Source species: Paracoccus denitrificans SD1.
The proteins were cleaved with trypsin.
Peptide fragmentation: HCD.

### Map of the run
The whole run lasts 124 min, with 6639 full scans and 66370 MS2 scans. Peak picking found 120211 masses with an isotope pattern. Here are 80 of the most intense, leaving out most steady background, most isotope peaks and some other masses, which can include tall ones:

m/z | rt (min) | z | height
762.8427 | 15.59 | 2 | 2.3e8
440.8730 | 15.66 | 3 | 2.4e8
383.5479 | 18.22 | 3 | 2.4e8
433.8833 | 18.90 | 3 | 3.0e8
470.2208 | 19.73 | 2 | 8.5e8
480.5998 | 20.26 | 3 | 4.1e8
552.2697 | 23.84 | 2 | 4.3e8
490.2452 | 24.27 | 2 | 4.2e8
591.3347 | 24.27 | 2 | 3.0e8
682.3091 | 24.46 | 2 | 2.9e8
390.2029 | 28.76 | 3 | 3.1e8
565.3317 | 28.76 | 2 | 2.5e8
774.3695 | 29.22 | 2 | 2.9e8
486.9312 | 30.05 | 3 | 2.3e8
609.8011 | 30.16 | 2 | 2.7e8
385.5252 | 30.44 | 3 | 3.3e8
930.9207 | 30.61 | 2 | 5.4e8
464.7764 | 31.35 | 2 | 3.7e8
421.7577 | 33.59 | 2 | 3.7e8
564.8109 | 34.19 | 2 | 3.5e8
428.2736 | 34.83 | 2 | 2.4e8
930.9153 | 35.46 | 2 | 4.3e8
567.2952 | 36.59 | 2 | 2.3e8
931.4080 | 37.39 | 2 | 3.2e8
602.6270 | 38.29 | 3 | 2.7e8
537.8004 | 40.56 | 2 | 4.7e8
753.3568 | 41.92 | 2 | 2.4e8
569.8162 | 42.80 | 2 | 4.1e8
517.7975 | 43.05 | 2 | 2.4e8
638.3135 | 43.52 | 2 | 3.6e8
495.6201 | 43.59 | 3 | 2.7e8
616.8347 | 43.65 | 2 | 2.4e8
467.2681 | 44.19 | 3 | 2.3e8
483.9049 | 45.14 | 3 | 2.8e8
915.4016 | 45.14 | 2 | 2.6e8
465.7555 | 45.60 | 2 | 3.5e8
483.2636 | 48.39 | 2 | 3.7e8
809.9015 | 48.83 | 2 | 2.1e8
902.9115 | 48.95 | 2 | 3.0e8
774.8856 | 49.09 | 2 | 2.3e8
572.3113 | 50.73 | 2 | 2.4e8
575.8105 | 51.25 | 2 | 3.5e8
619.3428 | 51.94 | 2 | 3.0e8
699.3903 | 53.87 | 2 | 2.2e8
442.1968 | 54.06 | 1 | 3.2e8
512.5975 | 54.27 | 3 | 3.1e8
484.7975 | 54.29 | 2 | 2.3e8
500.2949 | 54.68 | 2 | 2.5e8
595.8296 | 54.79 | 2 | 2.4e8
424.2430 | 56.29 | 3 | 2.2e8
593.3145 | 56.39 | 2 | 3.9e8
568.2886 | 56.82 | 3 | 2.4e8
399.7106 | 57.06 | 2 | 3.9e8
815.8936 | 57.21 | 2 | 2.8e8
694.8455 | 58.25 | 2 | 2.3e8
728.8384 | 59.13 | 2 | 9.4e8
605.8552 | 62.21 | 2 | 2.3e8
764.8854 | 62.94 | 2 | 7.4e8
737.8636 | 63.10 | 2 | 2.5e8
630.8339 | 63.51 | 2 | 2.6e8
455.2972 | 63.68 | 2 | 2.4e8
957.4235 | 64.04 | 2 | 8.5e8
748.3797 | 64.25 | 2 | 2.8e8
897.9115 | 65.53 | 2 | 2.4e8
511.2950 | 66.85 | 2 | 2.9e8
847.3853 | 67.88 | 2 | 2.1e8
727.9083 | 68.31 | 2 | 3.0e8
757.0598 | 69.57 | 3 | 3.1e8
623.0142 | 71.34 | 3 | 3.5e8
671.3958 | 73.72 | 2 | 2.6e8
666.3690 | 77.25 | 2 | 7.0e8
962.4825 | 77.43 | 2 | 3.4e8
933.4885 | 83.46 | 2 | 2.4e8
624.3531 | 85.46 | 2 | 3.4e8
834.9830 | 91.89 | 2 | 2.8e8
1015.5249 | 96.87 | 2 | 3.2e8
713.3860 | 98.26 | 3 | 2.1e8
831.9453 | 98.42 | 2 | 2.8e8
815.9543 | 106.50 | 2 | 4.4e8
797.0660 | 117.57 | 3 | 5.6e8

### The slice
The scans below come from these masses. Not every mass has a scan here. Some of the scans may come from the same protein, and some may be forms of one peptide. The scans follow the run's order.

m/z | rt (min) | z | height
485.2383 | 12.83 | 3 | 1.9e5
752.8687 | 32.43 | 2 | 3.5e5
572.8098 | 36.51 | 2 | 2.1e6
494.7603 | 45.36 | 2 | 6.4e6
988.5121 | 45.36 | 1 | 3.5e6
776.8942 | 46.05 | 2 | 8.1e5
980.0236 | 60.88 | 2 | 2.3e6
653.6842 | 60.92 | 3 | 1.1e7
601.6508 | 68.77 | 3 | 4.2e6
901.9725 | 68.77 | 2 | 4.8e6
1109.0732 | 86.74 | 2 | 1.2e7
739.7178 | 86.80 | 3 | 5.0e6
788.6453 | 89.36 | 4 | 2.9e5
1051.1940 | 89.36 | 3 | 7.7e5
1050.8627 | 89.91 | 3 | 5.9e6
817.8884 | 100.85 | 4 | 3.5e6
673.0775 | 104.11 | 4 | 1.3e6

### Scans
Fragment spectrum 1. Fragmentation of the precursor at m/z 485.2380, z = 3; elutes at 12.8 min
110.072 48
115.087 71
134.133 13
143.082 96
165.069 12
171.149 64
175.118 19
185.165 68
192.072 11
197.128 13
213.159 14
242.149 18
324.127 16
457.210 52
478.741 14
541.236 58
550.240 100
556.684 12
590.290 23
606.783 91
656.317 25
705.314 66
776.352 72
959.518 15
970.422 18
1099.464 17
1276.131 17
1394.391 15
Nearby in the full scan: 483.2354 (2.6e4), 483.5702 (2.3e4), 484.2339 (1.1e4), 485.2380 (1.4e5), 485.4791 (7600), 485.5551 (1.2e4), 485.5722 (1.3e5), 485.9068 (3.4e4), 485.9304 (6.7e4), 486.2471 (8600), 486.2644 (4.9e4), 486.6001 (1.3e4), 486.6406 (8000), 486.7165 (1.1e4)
Assignments: y1 +R at 175.118, y5 at 590.290, y6 +D at 705.314, y7 +A at 776.352, y8 2+ +H at 457.210, y9 +G at 970.422, y10 +E at 1099.464, y10 2+ at 550.240, y11 2+ +I at 606.783, y12 2+ +V at 656.317, b2 +AA at 143.082, b3 +V at 242.149, y10-H2O 2+ at 541.236, a2 at 115.087, internal VI-CO at 185.165, internal VI at 213.159, internal EGH at 324.127, imm. H at 110.072
Leading candidate: AAVIEGHADEQGTR
Est. probability: 99%
Source protein: Peptidoglycan-associated lipoprotein (pal, A1AZV5)

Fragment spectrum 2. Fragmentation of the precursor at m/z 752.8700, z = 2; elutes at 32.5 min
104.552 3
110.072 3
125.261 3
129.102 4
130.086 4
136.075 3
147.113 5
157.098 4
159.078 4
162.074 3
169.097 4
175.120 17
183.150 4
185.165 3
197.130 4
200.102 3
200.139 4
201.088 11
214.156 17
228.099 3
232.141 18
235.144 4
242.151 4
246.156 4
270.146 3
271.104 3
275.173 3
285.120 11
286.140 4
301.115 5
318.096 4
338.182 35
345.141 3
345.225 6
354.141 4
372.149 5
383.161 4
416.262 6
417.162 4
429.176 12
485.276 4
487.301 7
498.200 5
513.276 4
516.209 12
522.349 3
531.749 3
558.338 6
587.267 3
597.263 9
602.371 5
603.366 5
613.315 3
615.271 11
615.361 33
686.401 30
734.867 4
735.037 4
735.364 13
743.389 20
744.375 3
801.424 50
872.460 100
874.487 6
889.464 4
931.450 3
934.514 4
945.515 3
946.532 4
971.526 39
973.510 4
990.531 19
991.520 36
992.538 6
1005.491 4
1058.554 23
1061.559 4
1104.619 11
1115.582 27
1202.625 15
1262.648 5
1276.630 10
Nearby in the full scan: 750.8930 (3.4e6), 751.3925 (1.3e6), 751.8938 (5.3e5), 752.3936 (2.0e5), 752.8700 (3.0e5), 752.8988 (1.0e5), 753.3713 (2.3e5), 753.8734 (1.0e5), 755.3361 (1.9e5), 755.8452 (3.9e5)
Assignments: y1 +R at 175.120, y2 +G at 232.141, y3 +L at 345.225, y4 +A at 416.262, y5 +A at 487.301, y6 +A at 558.338, y7 +G at 615.361, y8 +A at 686.401, y9 +D at 801.424, y10 +A at 872.460, y11 +V at 971.526, y12 +S at 1058.554, y13 +G at 1115.582, y14 +S at 1202.625, b2 +TG at 159.078, b3-H2O at 228.099, b4-H2O at 285.120, b5-H2O at 372.149, b6-H2O at 429.176, b7-H2O at 516.209, b8-H2O at 615.271, internal AGA at 200.102, internal ALG at 242.151, internal VAD at 286.140
Leading candidate: TGSGSGSVADAGAAALGR
Est. probability: 99%
Source protein: Electron transport protein SCO1/SenC (Pden_4443, A1BAG3)

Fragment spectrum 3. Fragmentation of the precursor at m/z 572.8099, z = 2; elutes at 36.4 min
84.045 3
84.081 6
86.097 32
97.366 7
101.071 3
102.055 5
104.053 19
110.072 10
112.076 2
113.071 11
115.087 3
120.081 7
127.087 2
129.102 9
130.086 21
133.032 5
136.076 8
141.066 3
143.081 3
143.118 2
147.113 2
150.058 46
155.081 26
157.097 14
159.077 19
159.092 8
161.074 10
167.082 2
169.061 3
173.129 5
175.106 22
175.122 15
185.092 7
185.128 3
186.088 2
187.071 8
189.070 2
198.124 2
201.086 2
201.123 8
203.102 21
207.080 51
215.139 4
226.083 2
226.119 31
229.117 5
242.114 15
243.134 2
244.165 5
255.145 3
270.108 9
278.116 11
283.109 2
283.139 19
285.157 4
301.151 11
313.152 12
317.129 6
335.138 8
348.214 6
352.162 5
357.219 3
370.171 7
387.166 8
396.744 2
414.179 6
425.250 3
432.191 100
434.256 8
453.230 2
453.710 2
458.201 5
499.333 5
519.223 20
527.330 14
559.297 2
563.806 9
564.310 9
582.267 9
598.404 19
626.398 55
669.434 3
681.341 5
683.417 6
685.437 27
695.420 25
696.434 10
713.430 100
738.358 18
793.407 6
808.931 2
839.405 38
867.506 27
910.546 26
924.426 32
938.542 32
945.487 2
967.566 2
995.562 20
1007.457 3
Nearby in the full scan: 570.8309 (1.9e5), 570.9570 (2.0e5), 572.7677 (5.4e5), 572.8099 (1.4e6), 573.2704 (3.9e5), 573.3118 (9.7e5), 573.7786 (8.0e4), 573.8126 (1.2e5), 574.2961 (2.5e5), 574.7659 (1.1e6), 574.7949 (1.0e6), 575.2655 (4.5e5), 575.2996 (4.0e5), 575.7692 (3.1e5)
Assignments: y1 +M at 150.058, y2 +G at 207.080, y3 +A at 278.116, y4 +G at 335.138, y5 +P at 432.191, y6 +S at 519.223, b5 at 527.330, b6 +V at 626.398, b7 +S at 713.430, b7 2+ at 357.219, b9 +PG at 867.506, b9 2+ at 434.256, b10 +A at 938.542, b11 +G at 995.562, y2-H2O at 189.070, y4-H2O at 317.129, b7-H2O at 695.420, b7-H2O 2+ at 348.214, b8-H2O 2+ at 396.744, b9-H2O 2+ at 425.250, a5 at 499.333, a6 at 598.404, a7 at 685.437, a10 at 910.546, a11 at 967.566, parent-H2O 2+ at 563.806, internal PG-CO at 127.087, internal PG at 155.081, internal SP-CO at 157.097, internal SP-H2O at 167.082, internal VT-CO at 173.129, internal SP at 185.092, internal GAG at 186.088, internal VT at 201.123, internal PGA at 226.119, internal SPG at 242.114, internal PGAG at 283.139, internal SPGA at 313.152, imm. M at 104.053, parent-H2O 2+ 13C at 564.310
Leading candidate: RAVTVVSPGAGM
Est. probability: 99%
Source protein: Peptidoglycan-associated lipoprotein (pal, A1AZV5)

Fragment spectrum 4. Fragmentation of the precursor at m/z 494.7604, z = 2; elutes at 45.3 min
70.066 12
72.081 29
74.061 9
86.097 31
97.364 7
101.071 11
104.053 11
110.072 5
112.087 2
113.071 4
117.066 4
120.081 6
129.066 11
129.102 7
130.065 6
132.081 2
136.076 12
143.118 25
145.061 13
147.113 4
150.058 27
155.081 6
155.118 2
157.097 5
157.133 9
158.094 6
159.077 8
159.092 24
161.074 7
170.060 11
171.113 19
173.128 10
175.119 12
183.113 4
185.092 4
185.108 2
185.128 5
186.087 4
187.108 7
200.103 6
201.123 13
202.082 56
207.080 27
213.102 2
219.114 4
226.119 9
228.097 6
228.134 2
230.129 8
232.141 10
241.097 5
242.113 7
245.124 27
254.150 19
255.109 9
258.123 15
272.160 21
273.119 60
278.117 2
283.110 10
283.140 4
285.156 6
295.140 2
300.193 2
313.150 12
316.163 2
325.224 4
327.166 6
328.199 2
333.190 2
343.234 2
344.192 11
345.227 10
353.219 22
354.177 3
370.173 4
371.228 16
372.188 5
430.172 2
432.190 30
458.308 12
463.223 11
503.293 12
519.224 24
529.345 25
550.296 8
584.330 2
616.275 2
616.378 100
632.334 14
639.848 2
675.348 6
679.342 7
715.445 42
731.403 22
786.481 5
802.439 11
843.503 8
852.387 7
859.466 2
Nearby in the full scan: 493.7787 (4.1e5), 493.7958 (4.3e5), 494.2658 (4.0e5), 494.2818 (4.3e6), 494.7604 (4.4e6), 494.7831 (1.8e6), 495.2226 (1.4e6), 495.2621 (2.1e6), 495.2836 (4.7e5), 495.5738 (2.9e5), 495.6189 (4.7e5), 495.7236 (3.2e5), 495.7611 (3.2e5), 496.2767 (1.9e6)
Relative to scan 3, the neutral mass is about 156.10 Da lighter. Recurring here: scan 3's y1, y2, y3, y5 and y6. Shifted by that mass: scan 3's b5 to 371.228 (b4 here).
Assignments: y1 +M at 150.058, y2 +G at 207.080, y3 +A at 278.117, y5 +PG at 432.190, y6 +S at 519.224, b2 +AV at 171.113, b3 +T at 272.160, b4 +V at 371.228, b3-H2O at 254.150, b4-H2O at 353.219, a2 at 143.118, a4 at 343.234, internal GAG at 186.087, internal PGA at 226.119, internal SPG at 242.113, internal PGAG at 283.140, internal VTV at 300.193, internal SPGA at 313.150, imm. P at 70.066, imm. V at 72.081, imm. T at 74.061, imm. M at 104.053
Leading candidate: AVTVVSPGAGM
Est. probability: 99%
Source protein: Peptidoglycan-associated lipoprotein (pal, A1AZV5)
Likely co-fragmented peptide: SGGAVSAILGR, charge 2, m/z 494.28; its peaks: b2 at 145.061, y1 at 175.119, b3 at 202.082, y2 at 232.141, b4 at 273.119, y3 at 345.227, b5 at 372.188, y4 at 458.308, y5 at 529.345, y6 at 616.378, y7 at 715.445, y8 at 786.481, y9 at 843.503

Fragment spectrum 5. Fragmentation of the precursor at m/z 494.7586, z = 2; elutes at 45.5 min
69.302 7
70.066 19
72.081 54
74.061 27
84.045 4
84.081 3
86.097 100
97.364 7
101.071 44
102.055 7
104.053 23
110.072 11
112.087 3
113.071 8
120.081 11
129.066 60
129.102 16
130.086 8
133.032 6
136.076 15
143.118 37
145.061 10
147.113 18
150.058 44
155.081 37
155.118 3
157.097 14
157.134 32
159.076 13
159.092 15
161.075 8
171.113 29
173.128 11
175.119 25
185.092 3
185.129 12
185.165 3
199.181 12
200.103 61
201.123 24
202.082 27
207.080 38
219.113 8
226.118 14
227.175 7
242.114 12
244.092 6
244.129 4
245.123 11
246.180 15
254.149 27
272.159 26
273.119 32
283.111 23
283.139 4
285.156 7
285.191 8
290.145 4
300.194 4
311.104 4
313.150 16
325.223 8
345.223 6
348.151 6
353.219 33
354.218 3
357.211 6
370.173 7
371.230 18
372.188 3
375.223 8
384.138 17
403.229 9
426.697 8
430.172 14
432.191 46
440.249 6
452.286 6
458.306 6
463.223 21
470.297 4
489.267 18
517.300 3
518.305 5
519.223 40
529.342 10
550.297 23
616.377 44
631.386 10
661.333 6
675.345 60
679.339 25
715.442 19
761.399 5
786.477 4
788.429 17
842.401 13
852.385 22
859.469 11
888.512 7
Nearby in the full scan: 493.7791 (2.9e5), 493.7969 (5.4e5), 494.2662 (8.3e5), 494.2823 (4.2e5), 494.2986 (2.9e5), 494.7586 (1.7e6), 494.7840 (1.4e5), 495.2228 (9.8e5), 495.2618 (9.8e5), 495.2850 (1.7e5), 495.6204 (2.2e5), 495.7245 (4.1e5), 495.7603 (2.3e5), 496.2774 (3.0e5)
The same precursor as scan 4 and at about the same time. Recurring here: that scan's b2, b3, b4, y1, y2, y5 and y6.
Assignments: y1 +M at 150.058, y2 +G at 207.080, y5 +PGA at 432.191, y6 +S at 519.223, b2 +AV at 171.113, b3 +T at 272.159, b4 +V at 371.230, b5 +V at 470.297, b3-H2O at 254.149, b4-H2O at 353.219, b5-H2O at 452.286, a2 at 143.118, internal PGA at 226.118, internal SPG at 242.114, internal PGAG at 283.139, internal VTV at 300.194, internal SPGA at 313.150, imm. P at 70.066, imm. V at 72.081, imm. T at 74.061, imm. M at 104.053
Leading candidate: AVTVVSPGAGM
Est. probability: 99%
Source protein: Peptidoglycan-associated lipoprotein (pal, A1AZV5)
Likely co-fragmented peptide: SGGAVSAILGR, charge 2, m/z 494.28; its peaks: b2 at 145.061, y1 at 175.119, b3 at 202.082, b4 at 273.119, y3 at 345.223, b5 at 372.188, y4 at 458.306, y5 at 529.342, y6 at 616.377, y7 at 715.442

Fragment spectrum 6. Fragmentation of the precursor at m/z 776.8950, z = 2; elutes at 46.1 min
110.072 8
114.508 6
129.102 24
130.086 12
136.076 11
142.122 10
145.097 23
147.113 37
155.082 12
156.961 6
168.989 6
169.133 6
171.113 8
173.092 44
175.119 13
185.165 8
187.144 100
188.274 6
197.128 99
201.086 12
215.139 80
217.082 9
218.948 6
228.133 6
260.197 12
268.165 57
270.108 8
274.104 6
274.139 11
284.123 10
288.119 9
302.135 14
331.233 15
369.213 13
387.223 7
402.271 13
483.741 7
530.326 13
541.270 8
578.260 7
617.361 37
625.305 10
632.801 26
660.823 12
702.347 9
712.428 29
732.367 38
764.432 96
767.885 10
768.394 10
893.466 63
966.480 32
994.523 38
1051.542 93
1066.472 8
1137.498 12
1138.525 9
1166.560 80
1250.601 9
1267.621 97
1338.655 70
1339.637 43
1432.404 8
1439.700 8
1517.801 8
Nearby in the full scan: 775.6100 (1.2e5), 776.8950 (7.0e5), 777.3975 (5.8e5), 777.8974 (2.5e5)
Assignments: y1 +K at 147.113, y2 +L at 260.197, y3 +A at 331.233, y4 +A at 402.271, y5 +Q at 530.326, y6 +S at 617.361, y7 +F at 764.432, y8 +E at 893.466, y9 +T at 994.523, y10 +G at 1051.542, y11 +D at 1166.560, y12 +T at 1267.621, y13 +A at 1338.655, y14 +T at 1439.700, b2 +LT at 215.139, b4 +AT at 387.223, y1-H2O at 129.102, y1-NH3 at 130.086, y12-NH3 at 1250.601, y12-H2O 2+ at 625.305, y13-H2O 2+ at 660.823, b2-H2O at 197.128, b3-H2O at 268.165, b4-H2O at 369.213, b6-H2O at 541.270, a2 at 187.144, parent-H2O 2+ at 767.885, parent-NH3 2+ at 768.394, internal TA-CO at 145.097, internal TA-H2O at 155.082, internal TA at 173.092, internal TD at 217.082, internal ATD-H2O at 270.108, internal TDG at 274.104, internal TAT at 274.139, internal ATD at 288.119
Leading candidate: LTATDGTEFSQAALK
Est. probability: 99%
Source protein: Electron transport protein SCO1/SenC (Pden_4443, A1BAG3)

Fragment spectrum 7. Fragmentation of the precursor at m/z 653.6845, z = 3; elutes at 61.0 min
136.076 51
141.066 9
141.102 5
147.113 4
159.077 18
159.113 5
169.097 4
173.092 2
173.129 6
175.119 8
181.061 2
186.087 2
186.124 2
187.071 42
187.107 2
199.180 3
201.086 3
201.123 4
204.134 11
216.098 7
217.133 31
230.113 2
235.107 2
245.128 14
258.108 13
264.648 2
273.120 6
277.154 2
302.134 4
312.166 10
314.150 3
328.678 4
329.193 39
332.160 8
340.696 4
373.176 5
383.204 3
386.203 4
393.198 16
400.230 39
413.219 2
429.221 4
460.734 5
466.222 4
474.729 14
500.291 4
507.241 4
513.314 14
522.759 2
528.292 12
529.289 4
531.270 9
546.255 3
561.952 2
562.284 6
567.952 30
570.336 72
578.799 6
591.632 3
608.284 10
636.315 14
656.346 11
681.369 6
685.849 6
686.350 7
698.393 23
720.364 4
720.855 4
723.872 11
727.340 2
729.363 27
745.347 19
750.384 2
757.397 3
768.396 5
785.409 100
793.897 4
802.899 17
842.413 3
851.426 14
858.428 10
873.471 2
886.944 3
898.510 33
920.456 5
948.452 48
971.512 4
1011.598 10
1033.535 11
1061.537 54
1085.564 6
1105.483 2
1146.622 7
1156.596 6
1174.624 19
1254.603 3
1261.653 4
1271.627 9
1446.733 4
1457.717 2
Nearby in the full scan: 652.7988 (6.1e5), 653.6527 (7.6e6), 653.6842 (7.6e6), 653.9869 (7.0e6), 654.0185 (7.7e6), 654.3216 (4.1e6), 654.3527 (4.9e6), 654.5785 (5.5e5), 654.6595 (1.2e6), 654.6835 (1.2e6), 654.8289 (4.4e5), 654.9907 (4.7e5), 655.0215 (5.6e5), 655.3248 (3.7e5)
Assignments: y1 +R at 175.119, y3 +PG at 329.193, y4 +A at 400.230, y5 +I at 513.314, y6 +G at 570.336, y7 +Q at 698.393, y9 +IS at 898.510, y10 +L at 1011.598, b4 at 429.221, b5 +V at 528.292, b5 2+ at 264.648, b6 +Q at 656.346, b6 2+ at 328.678, b7 2+ +E at 393.198, b8 +Y at 948.452, b8 2+ at 474.729, b9 +L at 1061.537, b9 2+ at 531.270, b10 +I at 1174.624, b11 +S at 1261.653, b13 +QG at 1446.733, b13 2+ at 723.872, y3-NH3 at 312.166, y4-NH3 at 383.204, y7-NH3 at 681.369, y8-NH3 at 768.396, y14-NH3 2+ at 757.397, b8-NH3 2+ at 466.222, b9-NH3 2+ at 522.759, b12-H2O 2+ at 686.350, a5 at 500.291, a8 at 920.456, a9 at 1033.535, a10 at 1146.622, internal AP-CO at 141.102, internal SV-CO at 159.113, internal AP at 169.097, internal IS-CO at 173.129, internal AN at 186.087, internal SV at 187.107, internal IS at 201.123, internal SQ at 216.098, internal ANS at 273.120, internal YL at 277.154, internal ISQG at 386.203, imm. Y at 136.076
Leading candidate: RANSVQEYLISQGIAPGR
Est. probability: 99%
Source protein: Peptidoglycan-associated lipoprotein (pal, A1AZV5)
Likely co-fragmented peptide: GEAPFSVDANLLHTSSEGK, charge 3, m/z 653.65; its peaks: y1 at 147.113, b2 at 187.071, y2 at 204.134, b3 at 258.108, y5 at 507.241, y6 at 608.284, y7 at 745.347, y8 at 858.428, y9 at 971.512, y10 at 1085.564, y11 at 1156.596, y12 at 1271.627, y14 at 1457.717

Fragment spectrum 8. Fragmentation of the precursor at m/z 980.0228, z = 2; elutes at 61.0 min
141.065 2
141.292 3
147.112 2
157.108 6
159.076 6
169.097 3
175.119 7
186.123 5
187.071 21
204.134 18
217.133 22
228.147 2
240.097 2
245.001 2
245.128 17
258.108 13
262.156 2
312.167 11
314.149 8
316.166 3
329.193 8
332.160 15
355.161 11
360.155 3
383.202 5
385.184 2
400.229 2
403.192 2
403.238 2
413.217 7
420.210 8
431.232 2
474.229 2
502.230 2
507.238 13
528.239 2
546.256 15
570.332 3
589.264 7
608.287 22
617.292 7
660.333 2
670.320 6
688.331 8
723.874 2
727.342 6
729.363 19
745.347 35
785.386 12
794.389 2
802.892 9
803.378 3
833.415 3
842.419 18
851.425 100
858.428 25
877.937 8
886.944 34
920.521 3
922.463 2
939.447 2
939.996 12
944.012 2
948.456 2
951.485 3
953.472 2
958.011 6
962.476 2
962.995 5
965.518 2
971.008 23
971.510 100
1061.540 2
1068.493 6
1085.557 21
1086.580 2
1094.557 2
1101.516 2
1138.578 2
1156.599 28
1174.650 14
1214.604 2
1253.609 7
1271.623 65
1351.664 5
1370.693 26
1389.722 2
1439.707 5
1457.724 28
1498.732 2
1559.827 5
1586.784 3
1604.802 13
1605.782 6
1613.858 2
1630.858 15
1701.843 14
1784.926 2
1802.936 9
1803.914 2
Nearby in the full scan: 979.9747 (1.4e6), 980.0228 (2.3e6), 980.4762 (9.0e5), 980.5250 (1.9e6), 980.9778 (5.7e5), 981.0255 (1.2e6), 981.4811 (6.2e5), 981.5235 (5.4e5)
The same neutral mass as scan 7, at another charge and at about the same time. Shared peaks include scan 7's b8, b9, b13 2+, y1, y3, y4 and y6.
Assignments: y1 +R at 175.119, y3 +PG at 329.193, y4 +A at 400.229, y6 +GI at 570.332, y11 at 1174.650, y17 at 1802.936, b2 +RA at 228.147, b7 at 785.386, b8 +Y at 948.456, b9 +L at 1061.540, b12 +ISQ at 1389.722, b13 2+ +G at 723.874, b14 +I at 1559.827, b15 +A at 1630.858, b17 +PG at 1784.926, y1-H2O at 157.108, y3-NH3 at 312.167, y4-NH3 at 383.202, b10-H2O at 1156.599, b15-NH3 at 1613.858, parent-H2O 2+ at 971.008, parent-NH3 2+ at 971.510
Leading candidate: RANSVQEYLISQGIAPGR
Est. probability: 99%
Source protein: Peptidoglycan-associated lipoprotein (pal, A1AZV5)
Likely co-fragmented peptide: GEAPFSVDANLLHTSSEGK, charge 2, m/z 979.98; its peaks: y1 at 147.112, b2 at 187.071, y2 at 204.134, b3 at 258.108, b4 at 355.161, y4 at 420.210, b5 at 502.230, y5 at 507.238, b6 at 589.264, y6 at 608.287, b7 at 688.331, y7 at 745.347, y8 at 858.428, y10 at 1085.557, b11 at 1101.516, b12 at 1214.604, y12 at 1271.623, b13 at 1351.664, y13 at 1370.693, y14 at 1457.724, y16 at 1701.843

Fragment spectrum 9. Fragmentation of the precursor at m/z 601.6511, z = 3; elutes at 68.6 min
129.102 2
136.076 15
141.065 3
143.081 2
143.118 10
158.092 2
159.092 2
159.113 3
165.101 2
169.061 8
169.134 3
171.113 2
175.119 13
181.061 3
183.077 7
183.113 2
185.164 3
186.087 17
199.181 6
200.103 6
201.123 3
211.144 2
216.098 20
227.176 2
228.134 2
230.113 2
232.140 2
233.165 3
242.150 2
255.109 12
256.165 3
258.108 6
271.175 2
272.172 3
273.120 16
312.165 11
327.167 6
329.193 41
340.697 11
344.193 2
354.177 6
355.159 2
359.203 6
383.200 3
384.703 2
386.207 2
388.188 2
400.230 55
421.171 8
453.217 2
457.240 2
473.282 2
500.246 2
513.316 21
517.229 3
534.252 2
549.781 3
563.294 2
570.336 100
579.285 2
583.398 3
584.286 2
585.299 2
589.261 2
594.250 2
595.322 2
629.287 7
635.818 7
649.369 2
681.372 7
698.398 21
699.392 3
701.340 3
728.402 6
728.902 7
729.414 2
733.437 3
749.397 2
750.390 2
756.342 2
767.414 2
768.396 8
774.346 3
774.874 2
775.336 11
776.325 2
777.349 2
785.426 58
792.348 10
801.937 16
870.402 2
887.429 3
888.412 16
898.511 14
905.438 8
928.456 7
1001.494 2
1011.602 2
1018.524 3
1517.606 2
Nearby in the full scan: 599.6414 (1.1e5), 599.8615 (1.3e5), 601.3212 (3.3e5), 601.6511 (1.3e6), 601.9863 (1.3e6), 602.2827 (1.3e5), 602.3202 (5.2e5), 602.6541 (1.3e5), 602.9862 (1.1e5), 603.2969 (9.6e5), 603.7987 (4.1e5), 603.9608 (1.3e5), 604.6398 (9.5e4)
Compared with scan 8, this peptide measures about 156.10 Da lighter. Recurring here: that scan's y1, y3, y4 and y6. Shifted by that mass: that scan's b7 to 629.287 (b6 here), b8 to 792.348 (b7 here), b9 to 905.438 (b8 here).
Assignments: y1 +R at 175.119, y2 +G at 232.140, y3 +P at 329.193, y3 2+ at 165.101, y4 +A at 400.230, y5 +I at 513.316, y6 +G at 570.336, y7 +Q at 698.398, y8 +S at 785.426, y9 +I at 898.511, y10 +L at 1011.602, b2 +AN at 186.087, b3 +S at 273.120, b5 +VQ at 500.246, b6 +E at 629.287, b7 +Y at 792.348, b8 +L at 905.438, b9 +I at 1018.524, y3-NH3 at 312.165, y4-NH3 at 383.200, y7-NH3 at 681.372, y8-H2O at 767.414, y8-NH3 at 768.396, y8-NH3 2+ at 384.703, b2-NH3 at 169.061, b3-H2O at 255.109, b4-H2O at 354.177, b4-NH3 at 355.159, b7-H2O at 774.346, b7-NH3 at 775.336, b8-H2O at 887.429, b8-NH3 at 888.412, b9-NH3 at 1001.494, a2 at 158.092, internal GI-CO at 143.118, internal GI at 171.113, internal IS-H2O at 183.113, internal LI-CO at 199.181, internal IS at 201.123, internal SQ at 216.098, internal LI at 227.176, internal VQ at 228.134, internal QE-CO at 230.113, internal GIA at 242.150, internal QE at 258.108, internal QEY at 421.171, internal QEYL at 534.252, imm. Y at 136.076
Leading candidate: ANSVQEYLISQGIAPGR
Est. probability: 99%
Source protein: Peptidoglycan-associated lipoprotein (pal, A1AZV5)

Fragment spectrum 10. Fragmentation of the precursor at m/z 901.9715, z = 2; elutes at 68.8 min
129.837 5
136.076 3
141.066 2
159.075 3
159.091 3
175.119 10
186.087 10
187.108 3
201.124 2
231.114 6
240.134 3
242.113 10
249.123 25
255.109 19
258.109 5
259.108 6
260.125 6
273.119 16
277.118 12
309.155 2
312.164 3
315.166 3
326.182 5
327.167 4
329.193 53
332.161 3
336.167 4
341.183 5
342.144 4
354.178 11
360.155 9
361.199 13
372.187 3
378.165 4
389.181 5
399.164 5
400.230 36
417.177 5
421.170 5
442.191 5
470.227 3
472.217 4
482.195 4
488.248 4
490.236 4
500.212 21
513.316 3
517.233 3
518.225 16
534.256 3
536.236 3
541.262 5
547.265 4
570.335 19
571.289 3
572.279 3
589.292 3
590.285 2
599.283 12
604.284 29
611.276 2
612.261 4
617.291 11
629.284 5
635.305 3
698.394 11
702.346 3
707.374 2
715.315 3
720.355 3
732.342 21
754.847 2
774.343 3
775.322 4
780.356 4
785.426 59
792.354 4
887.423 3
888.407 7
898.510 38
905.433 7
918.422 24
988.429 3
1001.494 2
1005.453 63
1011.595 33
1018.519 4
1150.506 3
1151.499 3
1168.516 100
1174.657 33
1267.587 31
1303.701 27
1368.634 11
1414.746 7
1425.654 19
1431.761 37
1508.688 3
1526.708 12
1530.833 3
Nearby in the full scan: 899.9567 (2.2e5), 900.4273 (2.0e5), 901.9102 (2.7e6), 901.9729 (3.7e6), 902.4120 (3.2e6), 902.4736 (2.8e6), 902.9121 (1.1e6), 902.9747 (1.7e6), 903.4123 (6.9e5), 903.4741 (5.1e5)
The same neutral mass as scan 9, at another charge and at about the same time. The peaks in common include scan 9's y3, y4, y5, y6, y7, y8, y9 and y10.
Assignments: y1 +R at 175.119, y3 +PG at 329.193, y4 +A at 400.230, y5 +I at 513.316, y6 +G at 570.335, y7 +Q at 698.394, y8 +S at 785.426, y9 +I at 898.510, y10 +L at 1011.595, y11 +Y at 1174.657, y12 +E at 1303.701, y13 +Q at 1431.761, y14 +V at 1530.833, b2 +AN at 186.087, b3 +S at 273.119, b4 +V at 372.187, b6 +QE at 629.284, b7 +Y at 792.354, b8 +L at 905.433, b9 +I at 1018.519, y3-NH3 at 312.164, y13-H2O 2+ at 707.374, b3-H2O at 255.109, b4-H2O at 354.178, b6-H2O at 611.276, b6-NH3 at 612.261, b7-H2O at 774.343, b7-NH3 at 775.322, b8-H2O at 887.423, b8-NH3 at 888.407, b9-NH3 at 1001.494, internal SV at 187.108, internal IS at 201.124, internal QE at 258.109, internal SVQ at 315.166, internal QEY at 421.170, internal QEYL at 534.256, imm. Y at 136.076
Leading candidate: ANSVQEYLISQGIAPGR
Est. probability: 99%
Source protein: Peptidoglycan-associated lipoprotein (pal, A1AZV5)
Likely co-fragmented peptide: EFTGTVYSWQGGEWR, charge 2, m/z 901.91; its peaks: b2 at 277.118, y2 at 361.199, b3 at 378.165, b5 at 536.236, y4 at 547.265, y5 at 604.284, b6 at 635.305, y6 at 732.342, y7 at 918.422, y8 at 1005.453, y9 at 1168.516, y10 at 1267.587, y11 at 1368.634, y12 at 1425.654, y13 at 1526.708

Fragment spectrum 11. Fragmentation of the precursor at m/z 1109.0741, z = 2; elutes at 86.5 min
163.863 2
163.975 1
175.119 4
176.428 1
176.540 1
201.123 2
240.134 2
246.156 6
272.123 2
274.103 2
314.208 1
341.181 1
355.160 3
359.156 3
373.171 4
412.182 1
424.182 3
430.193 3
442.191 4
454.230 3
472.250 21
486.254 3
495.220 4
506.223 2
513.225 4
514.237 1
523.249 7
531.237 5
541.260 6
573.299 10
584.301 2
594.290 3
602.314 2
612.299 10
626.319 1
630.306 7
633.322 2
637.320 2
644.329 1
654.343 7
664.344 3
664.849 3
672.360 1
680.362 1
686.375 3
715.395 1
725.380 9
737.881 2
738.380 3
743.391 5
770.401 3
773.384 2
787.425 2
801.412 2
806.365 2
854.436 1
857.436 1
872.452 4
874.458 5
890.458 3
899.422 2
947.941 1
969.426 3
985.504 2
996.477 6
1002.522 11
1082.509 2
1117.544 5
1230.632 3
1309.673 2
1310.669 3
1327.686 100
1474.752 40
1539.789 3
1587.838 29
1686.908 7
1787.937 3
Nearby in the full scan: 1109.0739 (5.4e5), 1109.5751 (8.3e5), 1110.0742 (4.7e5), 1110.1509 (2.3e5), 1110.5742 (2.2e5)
Assignments: y1 +R at 175.119, y2 +A at 246.156, y4 +PE at 472.250, y5 +T at 573.299, y6 +L at 686.375, y7 +T at 787.425, y8 +S at 874.458, y9 +Q at 1002.522, y10 +D at 1117.544, y11 +L at 1230.632, y12 +P at 1327.686, y12 2+ at 664.344, y13 +F at 1474.752, y13 2+ at 737.881, y14 +L at 1587.838, y15 +V at 1686.908, y16 +T at 1787.937, b5 at 430.193, b6 +T at 531.237, b7 +V at 630.306, b8 +L at 743.391, b9 +F at 890.458, y7-NH3 at 770.401, y8-NH3 at 857.436, y9-NH3 at 985.504, y12-H2O at 1309.673, y12-NH3 at 1310.669, b3-H2O at 240.134, b5-H2O at 412.182, b6-H2O at 513.225, b7-H2O at 612.299, b8-H2O at 725.380, b9-H2O at 872.452, a7 at 602.314, a8 at 715.395, internal TV at 201.123, internal VGD at 272.123, internal GDT at 274.103, internal TVL at 314.208, internal SVGD at 359.156, internal VGDT at 373.171, internal PLDQ at 454.230, internal PLDQS at 541.260, y12 2+ 13C at 664.849, y13 2+ 13C at 738.380
Leading candidate: ASVGDTVLFPLDQSTLTPEAR
Est. probability: 95%
Source protein: Peptidoglycan-associated lipoprotein (pal, A1AZV5)

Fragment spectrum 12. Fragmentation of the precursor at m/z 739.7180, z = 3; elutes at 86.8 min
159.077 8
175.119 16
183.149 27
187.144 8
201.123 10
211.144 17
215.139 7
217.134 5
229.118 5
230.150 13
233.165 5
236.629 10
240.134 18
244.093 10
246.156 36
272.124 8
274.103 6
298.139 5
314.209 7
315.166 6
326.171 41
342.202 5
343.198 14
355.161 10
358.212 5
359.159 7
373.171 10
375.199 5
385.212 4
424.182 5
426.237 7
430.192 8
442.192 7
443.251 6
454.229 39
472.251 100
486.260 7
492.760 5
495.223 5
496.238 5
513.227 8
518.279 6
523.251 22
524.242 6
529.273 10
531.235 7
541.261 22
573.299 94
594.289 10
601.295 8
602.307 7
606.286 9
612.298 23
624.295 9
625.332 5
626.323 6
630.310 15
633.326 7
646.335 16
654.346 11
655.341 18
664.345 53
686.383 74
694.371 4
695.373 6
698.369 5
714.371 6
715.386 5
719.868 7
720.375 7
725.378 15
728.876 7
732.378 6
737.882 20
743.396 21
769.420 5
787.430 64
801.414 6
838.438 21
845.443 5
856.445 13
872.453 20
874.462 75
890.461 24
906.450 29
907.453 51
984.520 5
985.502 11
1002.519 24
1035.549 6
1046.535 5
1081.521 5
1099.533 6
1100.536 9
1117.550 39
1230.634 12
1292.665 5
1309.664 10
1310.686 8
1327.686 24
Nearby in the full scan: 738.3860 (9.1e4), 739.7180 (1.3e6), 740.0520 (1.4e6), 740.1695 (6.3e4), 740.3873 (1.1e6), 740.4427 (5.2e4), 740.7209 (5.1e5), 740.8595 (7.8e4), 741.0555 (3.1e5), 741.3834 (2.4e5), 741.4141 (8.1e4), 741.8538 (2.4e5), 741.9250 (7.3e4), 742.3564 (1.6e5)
Same neutral mass as scan 11, in a different charge state and at about the same time. Recurring here: scan 11's y7, y8, y9, y10, y11, y12, y12 2+ and y13 2+.
Assignments: y1 +R at 175.119, y2 +A at 246.156, y3 +E at 375.199, y4 +P at 472.251, y4 2+ at 236.629, y5 +T at 573.299, y6 +L at 686.383, y7 +T at 787.430, y8 +S at 874.462, y9 +Q at 1002.519, y10 +D at 1117.550, y11 +L at 1230.634, y12 +P at 1327.686, y12 2+ at 664.345, y13 2+ +F at 737.882, b2 +AS at 159.077, b4 +VG at 315.166, b5 +D at 430.192, b6 +T at 531.235, b7 +V at 630.310, b8 +L at 743.396, b9 +F at 890.461, y7-H2O at 769.420, y7-H2O 2+ at 385.212, y8-H2O at 856.445, y9-NH3 at 985.502, y9-H2O 2+ at 492.760, y10-H2O at 1099.533, y12-H2O at 1309.664, y12-H2O 2+ at 655.341, y13-H2O 2+ at 728.876, b3-H2O at 240.134, b6-H2O at 513.227, b7-H2O at 612.298, b8-H2O at 725.378, b9-H2O at 872.453, a3 at 230.150, internal PL-CO at 183.149, internal TL-CO at 187.144, internal TV at 201.123, internal PL at 211.144, internal TL at 215.139, internal LD at 229.118, internal DQ at 244.093, internal VGD at 272.124, internal GDT at 274.103, internal PEA at 298.139, internal TVL at 314.209, internal PLD at 326.171, internal LFP at 358.212, internal SVGD at 359.159, internal VGDT at 373.171, internal PLDQ at 454.229, internal PLDQS at 541.261
Leading candidate: ASVGDTVLFPLDQSTLTPEAR
Est. probability: 99%
Source protein: Peptidoglycan-associated lipoprotein (pal, A1AZV5)

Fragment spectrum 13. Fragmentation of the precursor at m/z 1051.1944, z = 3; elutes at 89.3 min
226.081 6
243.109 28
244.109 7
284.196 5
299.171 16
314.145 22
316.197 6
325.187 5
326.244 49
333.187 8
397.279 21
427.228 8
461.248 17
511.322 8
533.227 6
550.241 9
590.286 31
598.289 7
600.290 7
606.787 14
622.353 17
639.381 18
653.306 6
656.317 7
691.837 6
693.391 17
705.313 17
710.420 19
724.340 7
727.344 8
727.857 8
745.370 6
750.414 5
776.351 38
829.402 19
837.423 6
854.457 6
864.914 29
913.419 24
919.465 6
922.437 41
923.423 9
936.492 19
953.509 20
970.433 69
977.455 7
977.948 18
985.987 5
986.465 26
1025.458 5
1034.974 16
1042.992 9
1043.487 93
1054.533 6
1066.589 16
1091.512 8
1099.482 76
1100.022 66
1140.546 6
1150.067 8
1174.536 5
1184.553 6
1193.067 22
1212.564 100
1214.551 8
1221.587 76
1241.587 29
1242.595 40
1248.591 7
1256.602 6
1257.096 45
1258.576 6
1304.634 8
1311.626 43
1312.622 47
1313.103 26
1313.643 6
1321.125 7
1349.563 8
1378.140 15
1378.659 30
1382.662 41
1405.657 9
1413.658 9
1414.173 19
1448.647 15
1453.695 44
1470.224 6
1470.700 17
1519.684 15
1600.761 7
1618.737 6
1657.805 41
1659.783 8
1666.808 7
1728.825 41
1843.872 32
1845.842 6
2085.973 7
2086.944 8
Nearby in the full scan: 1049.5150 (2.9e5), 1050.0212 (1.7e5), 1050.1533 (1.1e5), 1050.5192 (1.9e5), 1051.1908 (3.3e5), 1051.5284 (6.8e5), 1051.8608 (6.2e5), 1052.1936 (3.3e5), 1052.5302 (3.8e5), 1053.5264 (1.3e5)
Relative to scan 1, this peptide measures about 1697.87 Da heavier. The peaks in common include scan 1's y5, y6, y7, y9, y10, y10 2+, y11 2+ and y12 2+.
Assignments: y3 +GTR at 333.187, y4 +Q at 461.248, y5 +E at 590.286, y6 +D at 705.313, y7 +A at 776.351, y8 +H at 913.419, y9 +G at 970.433, y10 +E at 1099.482, y10 2+ at 550.241, y11 +I at 1212.564, y11 2+ at 606.787, y12 +V at 1311.626, y12 2+ at 656.317, y13 +A at 1382.662, y13 2+ at 691.837, y14 +A at 1453.695, y14 2+ at 727.344, y15 +F at 1600.761, y16 +G at 1657.805, y16 2+ at 829.402, y17 +A at 1728.825, y17 2+ at 864.914, y18 +N[Deamidated] at 1843.872, y18 2+ at 922.437, y19 2+ +Q at 986.465, y20 +N at 2085.973, y20 2+ at 1043.487, y21 2+ +L at 1100.022, y22 2+ +W at 1193.067, y23 2+ +G at 1221.587, y24 2+ +A at 1257.096, y25 2+ +Q at 1321.125, y26 2+ +N at 1378.140, y27 2+ +A at 1413.658, y28 2+ +L at 1470.224, b3 +VIL at 326.244, b4 +A at 397.279, b5 +N at 511.322, b6 +Q at 639.381, b7 +A at 710.420, b9 +GW at 953.509, b10 +L at 1066.589, y19-H2O 2+ at 977.455, y19-NH3 2+ at 977.948, y20-NH3 2+ at 1034.974, y21-NH3 2+ at 1091.512, y22-NH3 2+ at 1184.553, y24-NH3 2+ at 1248.591, y25-NH3 2+ at 1312.622, b6-NH3 at 622.353, b7-NH3 at 693.391, b8-NH3 at 750.414, b9-NH3 at 936.492, internal NQ at 243.109, internal GW at 244.109, internal AVI at 284.196, internal LAN at 299.171, internal ANQ at 314.145, internal LANQ at 427.228
Leading candidate: VILANQAGWLNQN[Deamidated]AGFAAVIEGHADEQGTR
Est. probability: 98%
Source protein: Peptidoglycan-associated lipoprotein (pal, A1AZV5)

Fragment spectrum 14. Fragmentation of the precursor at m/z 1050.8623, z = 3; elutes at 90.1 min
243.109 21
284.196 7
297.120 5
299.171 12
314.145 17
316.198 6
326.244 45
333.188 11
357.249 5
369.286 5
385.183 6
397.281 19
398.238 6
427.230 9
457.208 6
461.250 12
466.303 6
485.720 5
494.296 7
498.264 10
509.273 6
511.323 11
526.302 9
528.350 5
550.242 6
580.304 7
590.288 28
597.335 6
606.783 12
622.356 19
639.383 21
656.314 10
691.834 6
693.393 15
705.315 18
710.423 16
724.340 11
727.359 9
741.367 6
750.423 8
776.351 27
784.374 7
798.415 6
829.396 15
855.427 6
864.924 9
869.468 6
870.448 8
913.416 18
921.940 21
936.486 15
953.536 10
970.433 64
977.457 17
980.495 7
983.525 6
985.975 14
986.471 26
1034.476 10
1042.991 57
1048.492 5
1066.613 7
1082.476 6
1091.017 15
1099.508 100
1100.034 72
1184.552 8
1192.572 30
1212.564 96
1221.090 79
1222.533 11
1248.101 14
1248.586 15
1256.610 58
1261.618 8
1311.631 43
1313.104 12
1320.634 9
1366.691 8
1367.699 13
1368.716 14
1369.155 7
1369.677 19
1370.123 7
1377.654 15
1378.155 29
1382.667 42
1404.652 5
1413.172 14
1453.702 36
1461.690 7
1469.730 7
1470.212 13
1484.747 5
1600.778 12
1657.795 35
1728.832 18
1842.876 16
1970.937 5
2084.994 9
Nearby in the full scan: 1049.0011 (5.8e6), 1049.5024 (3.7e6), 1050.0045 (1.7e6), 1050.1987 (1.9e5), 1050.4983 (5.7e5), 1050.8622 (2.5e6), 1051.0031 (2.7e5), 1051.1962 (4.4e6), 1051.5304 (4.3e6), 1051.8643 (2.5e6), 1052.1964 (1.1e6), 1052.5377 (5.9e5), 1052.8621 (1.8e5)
Relative to scan 13, the neutral mass is about 1.00 Da lighter. Shared peaks include scan 13's y13 2+, y14, y14 2+, y15, y16, y16 2+, y17 and y17 2+. Shifted by that mass, divided by the ion's charge: scan 13's y18 to 1842.876, y18 2+ to 921.940, y19 2+ to 985.975, y20 to 2084.994, y20 2+ to 1042.991.
Assignments: y3 +GTR at 333.188, y4 +Q at 461.250, y5 +E at 590.288, y6 +D at 705.315, y7 +A at 776.351, y8 +H at 913.416, y8 2+ at 457.208, y9 +G at 970.433, y9 2+ at 485.720, y10 2+ +E at 550.242, y11 +I at 1212.564, y11 2+ at 606.783, y12 +V at 1311.631, y12 2+ at 656.314, y13 +A at 1382.667, y13 2+ at 691.834, y14 +A at 1453.702, y14 2+ at 727.359, y15 +F at 1600.778, y16 +G at 1657.795, y16 2+ at 829.396, y17 +A at 1728.832, y17 2+ at 864.924, y18 +N at 1842.876, y18 2+ at 921.940, y19 +Q at 1970.937, y19 2+ at 985.975, y20 +N at 2084.994, y20 2+ at 1042.991, y22 2+ +WL at 1192.572, y23 2+ +G at 1221.090, y24 2+ +A at 1256.610, y25 2+ +Q at 1320.634, y26 2+ +N at 1377.654, y27 2+ +A at 1413.172, y28 2+ +L at 1469.730, b3 +VIL at 326.244, b4 +A at 397.281, b5 +N at 511.323, b6 +Q at 639.383, b7 +A at 710.423, b10 +GWL at 1066.613, y19-NH3 2+ at 977.457, y20-NH3 2+ at 1034.476, y21-NH3 2+ at 1091.017, y24-NH3 2+ at 1248.101, y26-NH3 2+ at 1369.155, y27-NH3 2+ at 1404.652, b5-NH3 at 494.296, b6-NH3 at 622.356, b7-NH3 at 693.393, b8-NH3 at 750.423, b9-NH3 at 936.486, a4 at 369.286, internal NQ at 243.109, internal AVI at 284.196, internal LAN at 299.171, internal ANQ at 314.145, internal ANQA at 385.183, internal LANQ at 427.230, y19 2+ 13C at 986.471, y26 2+ 13C at 1378.155
Leading candidate: VILANQAGWLNQNAGFAAVIEGHADEQGTR
Est. probability: 99%
Source protein: Peptidoglycan-associated lipoprotein (pal, A1AZV5)

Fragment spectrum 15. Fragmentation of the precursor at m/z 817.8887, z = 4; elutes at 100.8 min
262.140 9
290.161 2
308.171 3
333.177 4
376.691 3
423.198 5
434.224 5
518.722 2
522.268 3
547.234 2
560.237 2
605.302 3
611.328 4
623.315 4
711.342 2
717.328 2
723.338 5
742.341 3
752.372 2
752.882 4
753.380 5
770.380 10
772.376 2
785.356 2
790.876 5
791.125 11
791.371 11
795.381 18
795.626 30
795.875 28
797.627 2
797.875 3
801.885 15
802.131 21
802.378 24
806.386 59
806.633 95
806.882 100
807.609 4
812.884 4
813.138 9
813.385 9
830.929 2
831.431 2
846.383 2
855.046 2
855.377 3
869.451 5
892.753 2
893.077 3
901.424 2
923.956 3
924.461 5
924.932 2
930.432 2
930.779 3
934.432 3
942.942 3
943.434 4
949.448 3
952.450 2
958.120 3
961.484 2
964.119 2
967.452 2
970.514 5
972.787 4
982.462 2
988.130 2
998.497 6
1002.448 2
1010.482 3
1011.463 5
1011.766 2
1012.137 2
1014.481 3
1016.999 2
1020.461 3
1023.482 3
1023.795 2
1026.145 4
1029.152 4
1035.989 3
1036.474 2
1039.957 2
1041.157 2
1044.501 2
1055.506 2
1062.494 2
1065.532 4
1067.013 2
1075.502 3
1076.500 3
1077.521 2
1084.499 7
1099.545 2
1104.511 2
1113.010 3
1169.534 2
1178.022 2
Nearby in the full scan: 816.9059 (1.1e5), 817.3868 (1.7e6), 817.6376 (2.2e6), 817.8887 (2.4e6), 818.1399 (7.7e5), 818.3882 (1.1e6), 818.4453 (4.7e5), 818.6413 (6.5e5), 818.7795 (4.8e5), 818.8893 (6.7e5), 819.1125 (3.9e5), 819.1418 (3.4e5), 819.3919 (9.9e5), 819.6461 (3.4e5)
Assignments: none made
Leading candidate: unassigned

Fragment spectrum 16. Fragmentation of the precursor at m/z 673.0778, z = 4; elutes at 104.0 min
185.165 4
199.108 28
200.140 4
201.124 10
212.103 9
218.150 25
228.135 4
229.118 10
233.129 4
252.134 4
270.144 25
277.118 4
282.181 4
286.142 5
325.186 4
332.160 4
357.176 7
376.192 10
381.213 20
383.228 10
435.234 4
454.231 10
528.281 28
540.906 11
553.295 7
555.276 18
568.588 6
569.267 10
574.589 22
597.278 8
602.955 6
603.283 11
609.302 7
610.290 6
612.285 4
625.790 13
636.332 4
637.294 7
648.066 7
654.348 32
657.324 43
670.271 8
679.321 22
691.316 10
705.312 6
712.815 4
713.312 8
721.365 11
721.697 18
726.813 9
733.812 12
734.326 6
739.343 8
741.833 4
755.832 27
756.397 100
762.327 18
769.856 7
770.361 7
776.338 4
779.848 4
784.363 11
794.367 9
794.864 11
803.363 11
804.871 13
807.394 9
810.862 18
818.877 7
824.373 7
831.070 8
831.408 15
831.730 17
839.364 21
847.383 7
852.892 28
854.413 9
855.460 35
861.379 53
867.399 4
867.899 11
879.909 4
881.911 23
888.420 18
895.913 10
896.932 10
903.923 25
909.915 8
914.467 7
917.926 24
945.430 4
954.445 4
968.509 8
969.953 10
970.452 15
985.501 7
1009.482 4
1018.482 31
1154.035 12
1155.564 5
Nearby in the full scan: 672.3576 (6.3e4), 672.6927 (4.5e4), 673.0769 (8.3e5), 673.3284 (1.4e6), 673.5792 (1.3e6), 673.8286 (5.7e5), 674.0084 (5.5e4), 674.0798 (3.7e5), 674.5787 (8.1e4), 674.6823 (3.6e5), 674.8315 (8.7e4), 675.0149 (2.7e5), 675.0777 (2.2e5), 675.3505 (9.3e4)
Assignments: none made
Leading candidate: unassigned

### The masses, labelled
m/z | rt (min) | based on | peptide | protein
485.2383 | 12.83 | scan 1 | AAVIEGHADEQGTR | pal
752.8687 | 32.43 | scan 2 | TGSGSGSVADAGAAALGR | Electron transport protein SCO1/SenC (A1BAG3)
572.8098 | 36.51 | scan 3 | RAVTVVSPGAGM | pal
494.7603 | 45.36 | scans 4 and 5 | AVTVVSPGAGM | pal
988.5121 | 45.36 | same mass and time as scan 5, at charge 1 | AVTVVSPGAGM | pal
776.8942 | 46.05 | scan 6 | LTATDGTEFSQAALK | Electron transport protein SCO1/SenC (A1BAG3)
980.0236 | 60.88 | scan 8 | RANSVQEYLISQGIAPGR | pal
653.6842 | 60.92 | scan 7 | RANSVQEYLISQGIAPGR | pal
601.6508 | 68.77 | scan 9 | ANSVQEYLISQGIAPGR | pal
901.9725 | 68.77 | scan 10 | ANSVQEYLISQGIAPGR | pal
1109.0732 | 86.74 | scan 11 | ASVGDTVLFPLDQSTLTPEAR | pal
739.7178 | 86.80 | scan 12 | ASVGDTVLFPLDQSTLTPEAR | pal
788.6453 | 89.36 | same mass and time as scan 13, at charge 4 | VILANQAGWLNQN[Deamidated]AGFAAVIEGHADEQGTR | pal
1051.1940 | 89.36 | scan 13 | VILANQAGWLNQN[Deamidated]AGFAAVIEGHADEQGTR | pal
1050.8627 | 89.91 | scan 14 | VILANQAGWLNQNAGFAAVIEGHADEQGTR | pal
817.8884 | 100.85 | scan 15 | no label | -
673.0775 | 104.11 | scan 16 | no label | -

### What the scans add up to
- Scans 1, 3, 4, 5, 7, 8, 9, 10, 11, 12, 13 and 14: 7 peptides of Peptidoglycan-associated lipoprotein (pal, A1AZV5). These scans cover residues 59-109, 119-136 and 162-173 of its 173 residues.
- Scans 2 and 6: 2 peptides of Electron transport protein SCO1/SenC (Pden_4443, A1BAG3). These scans cover residues 38-55 and 60-74 of its 210 residues.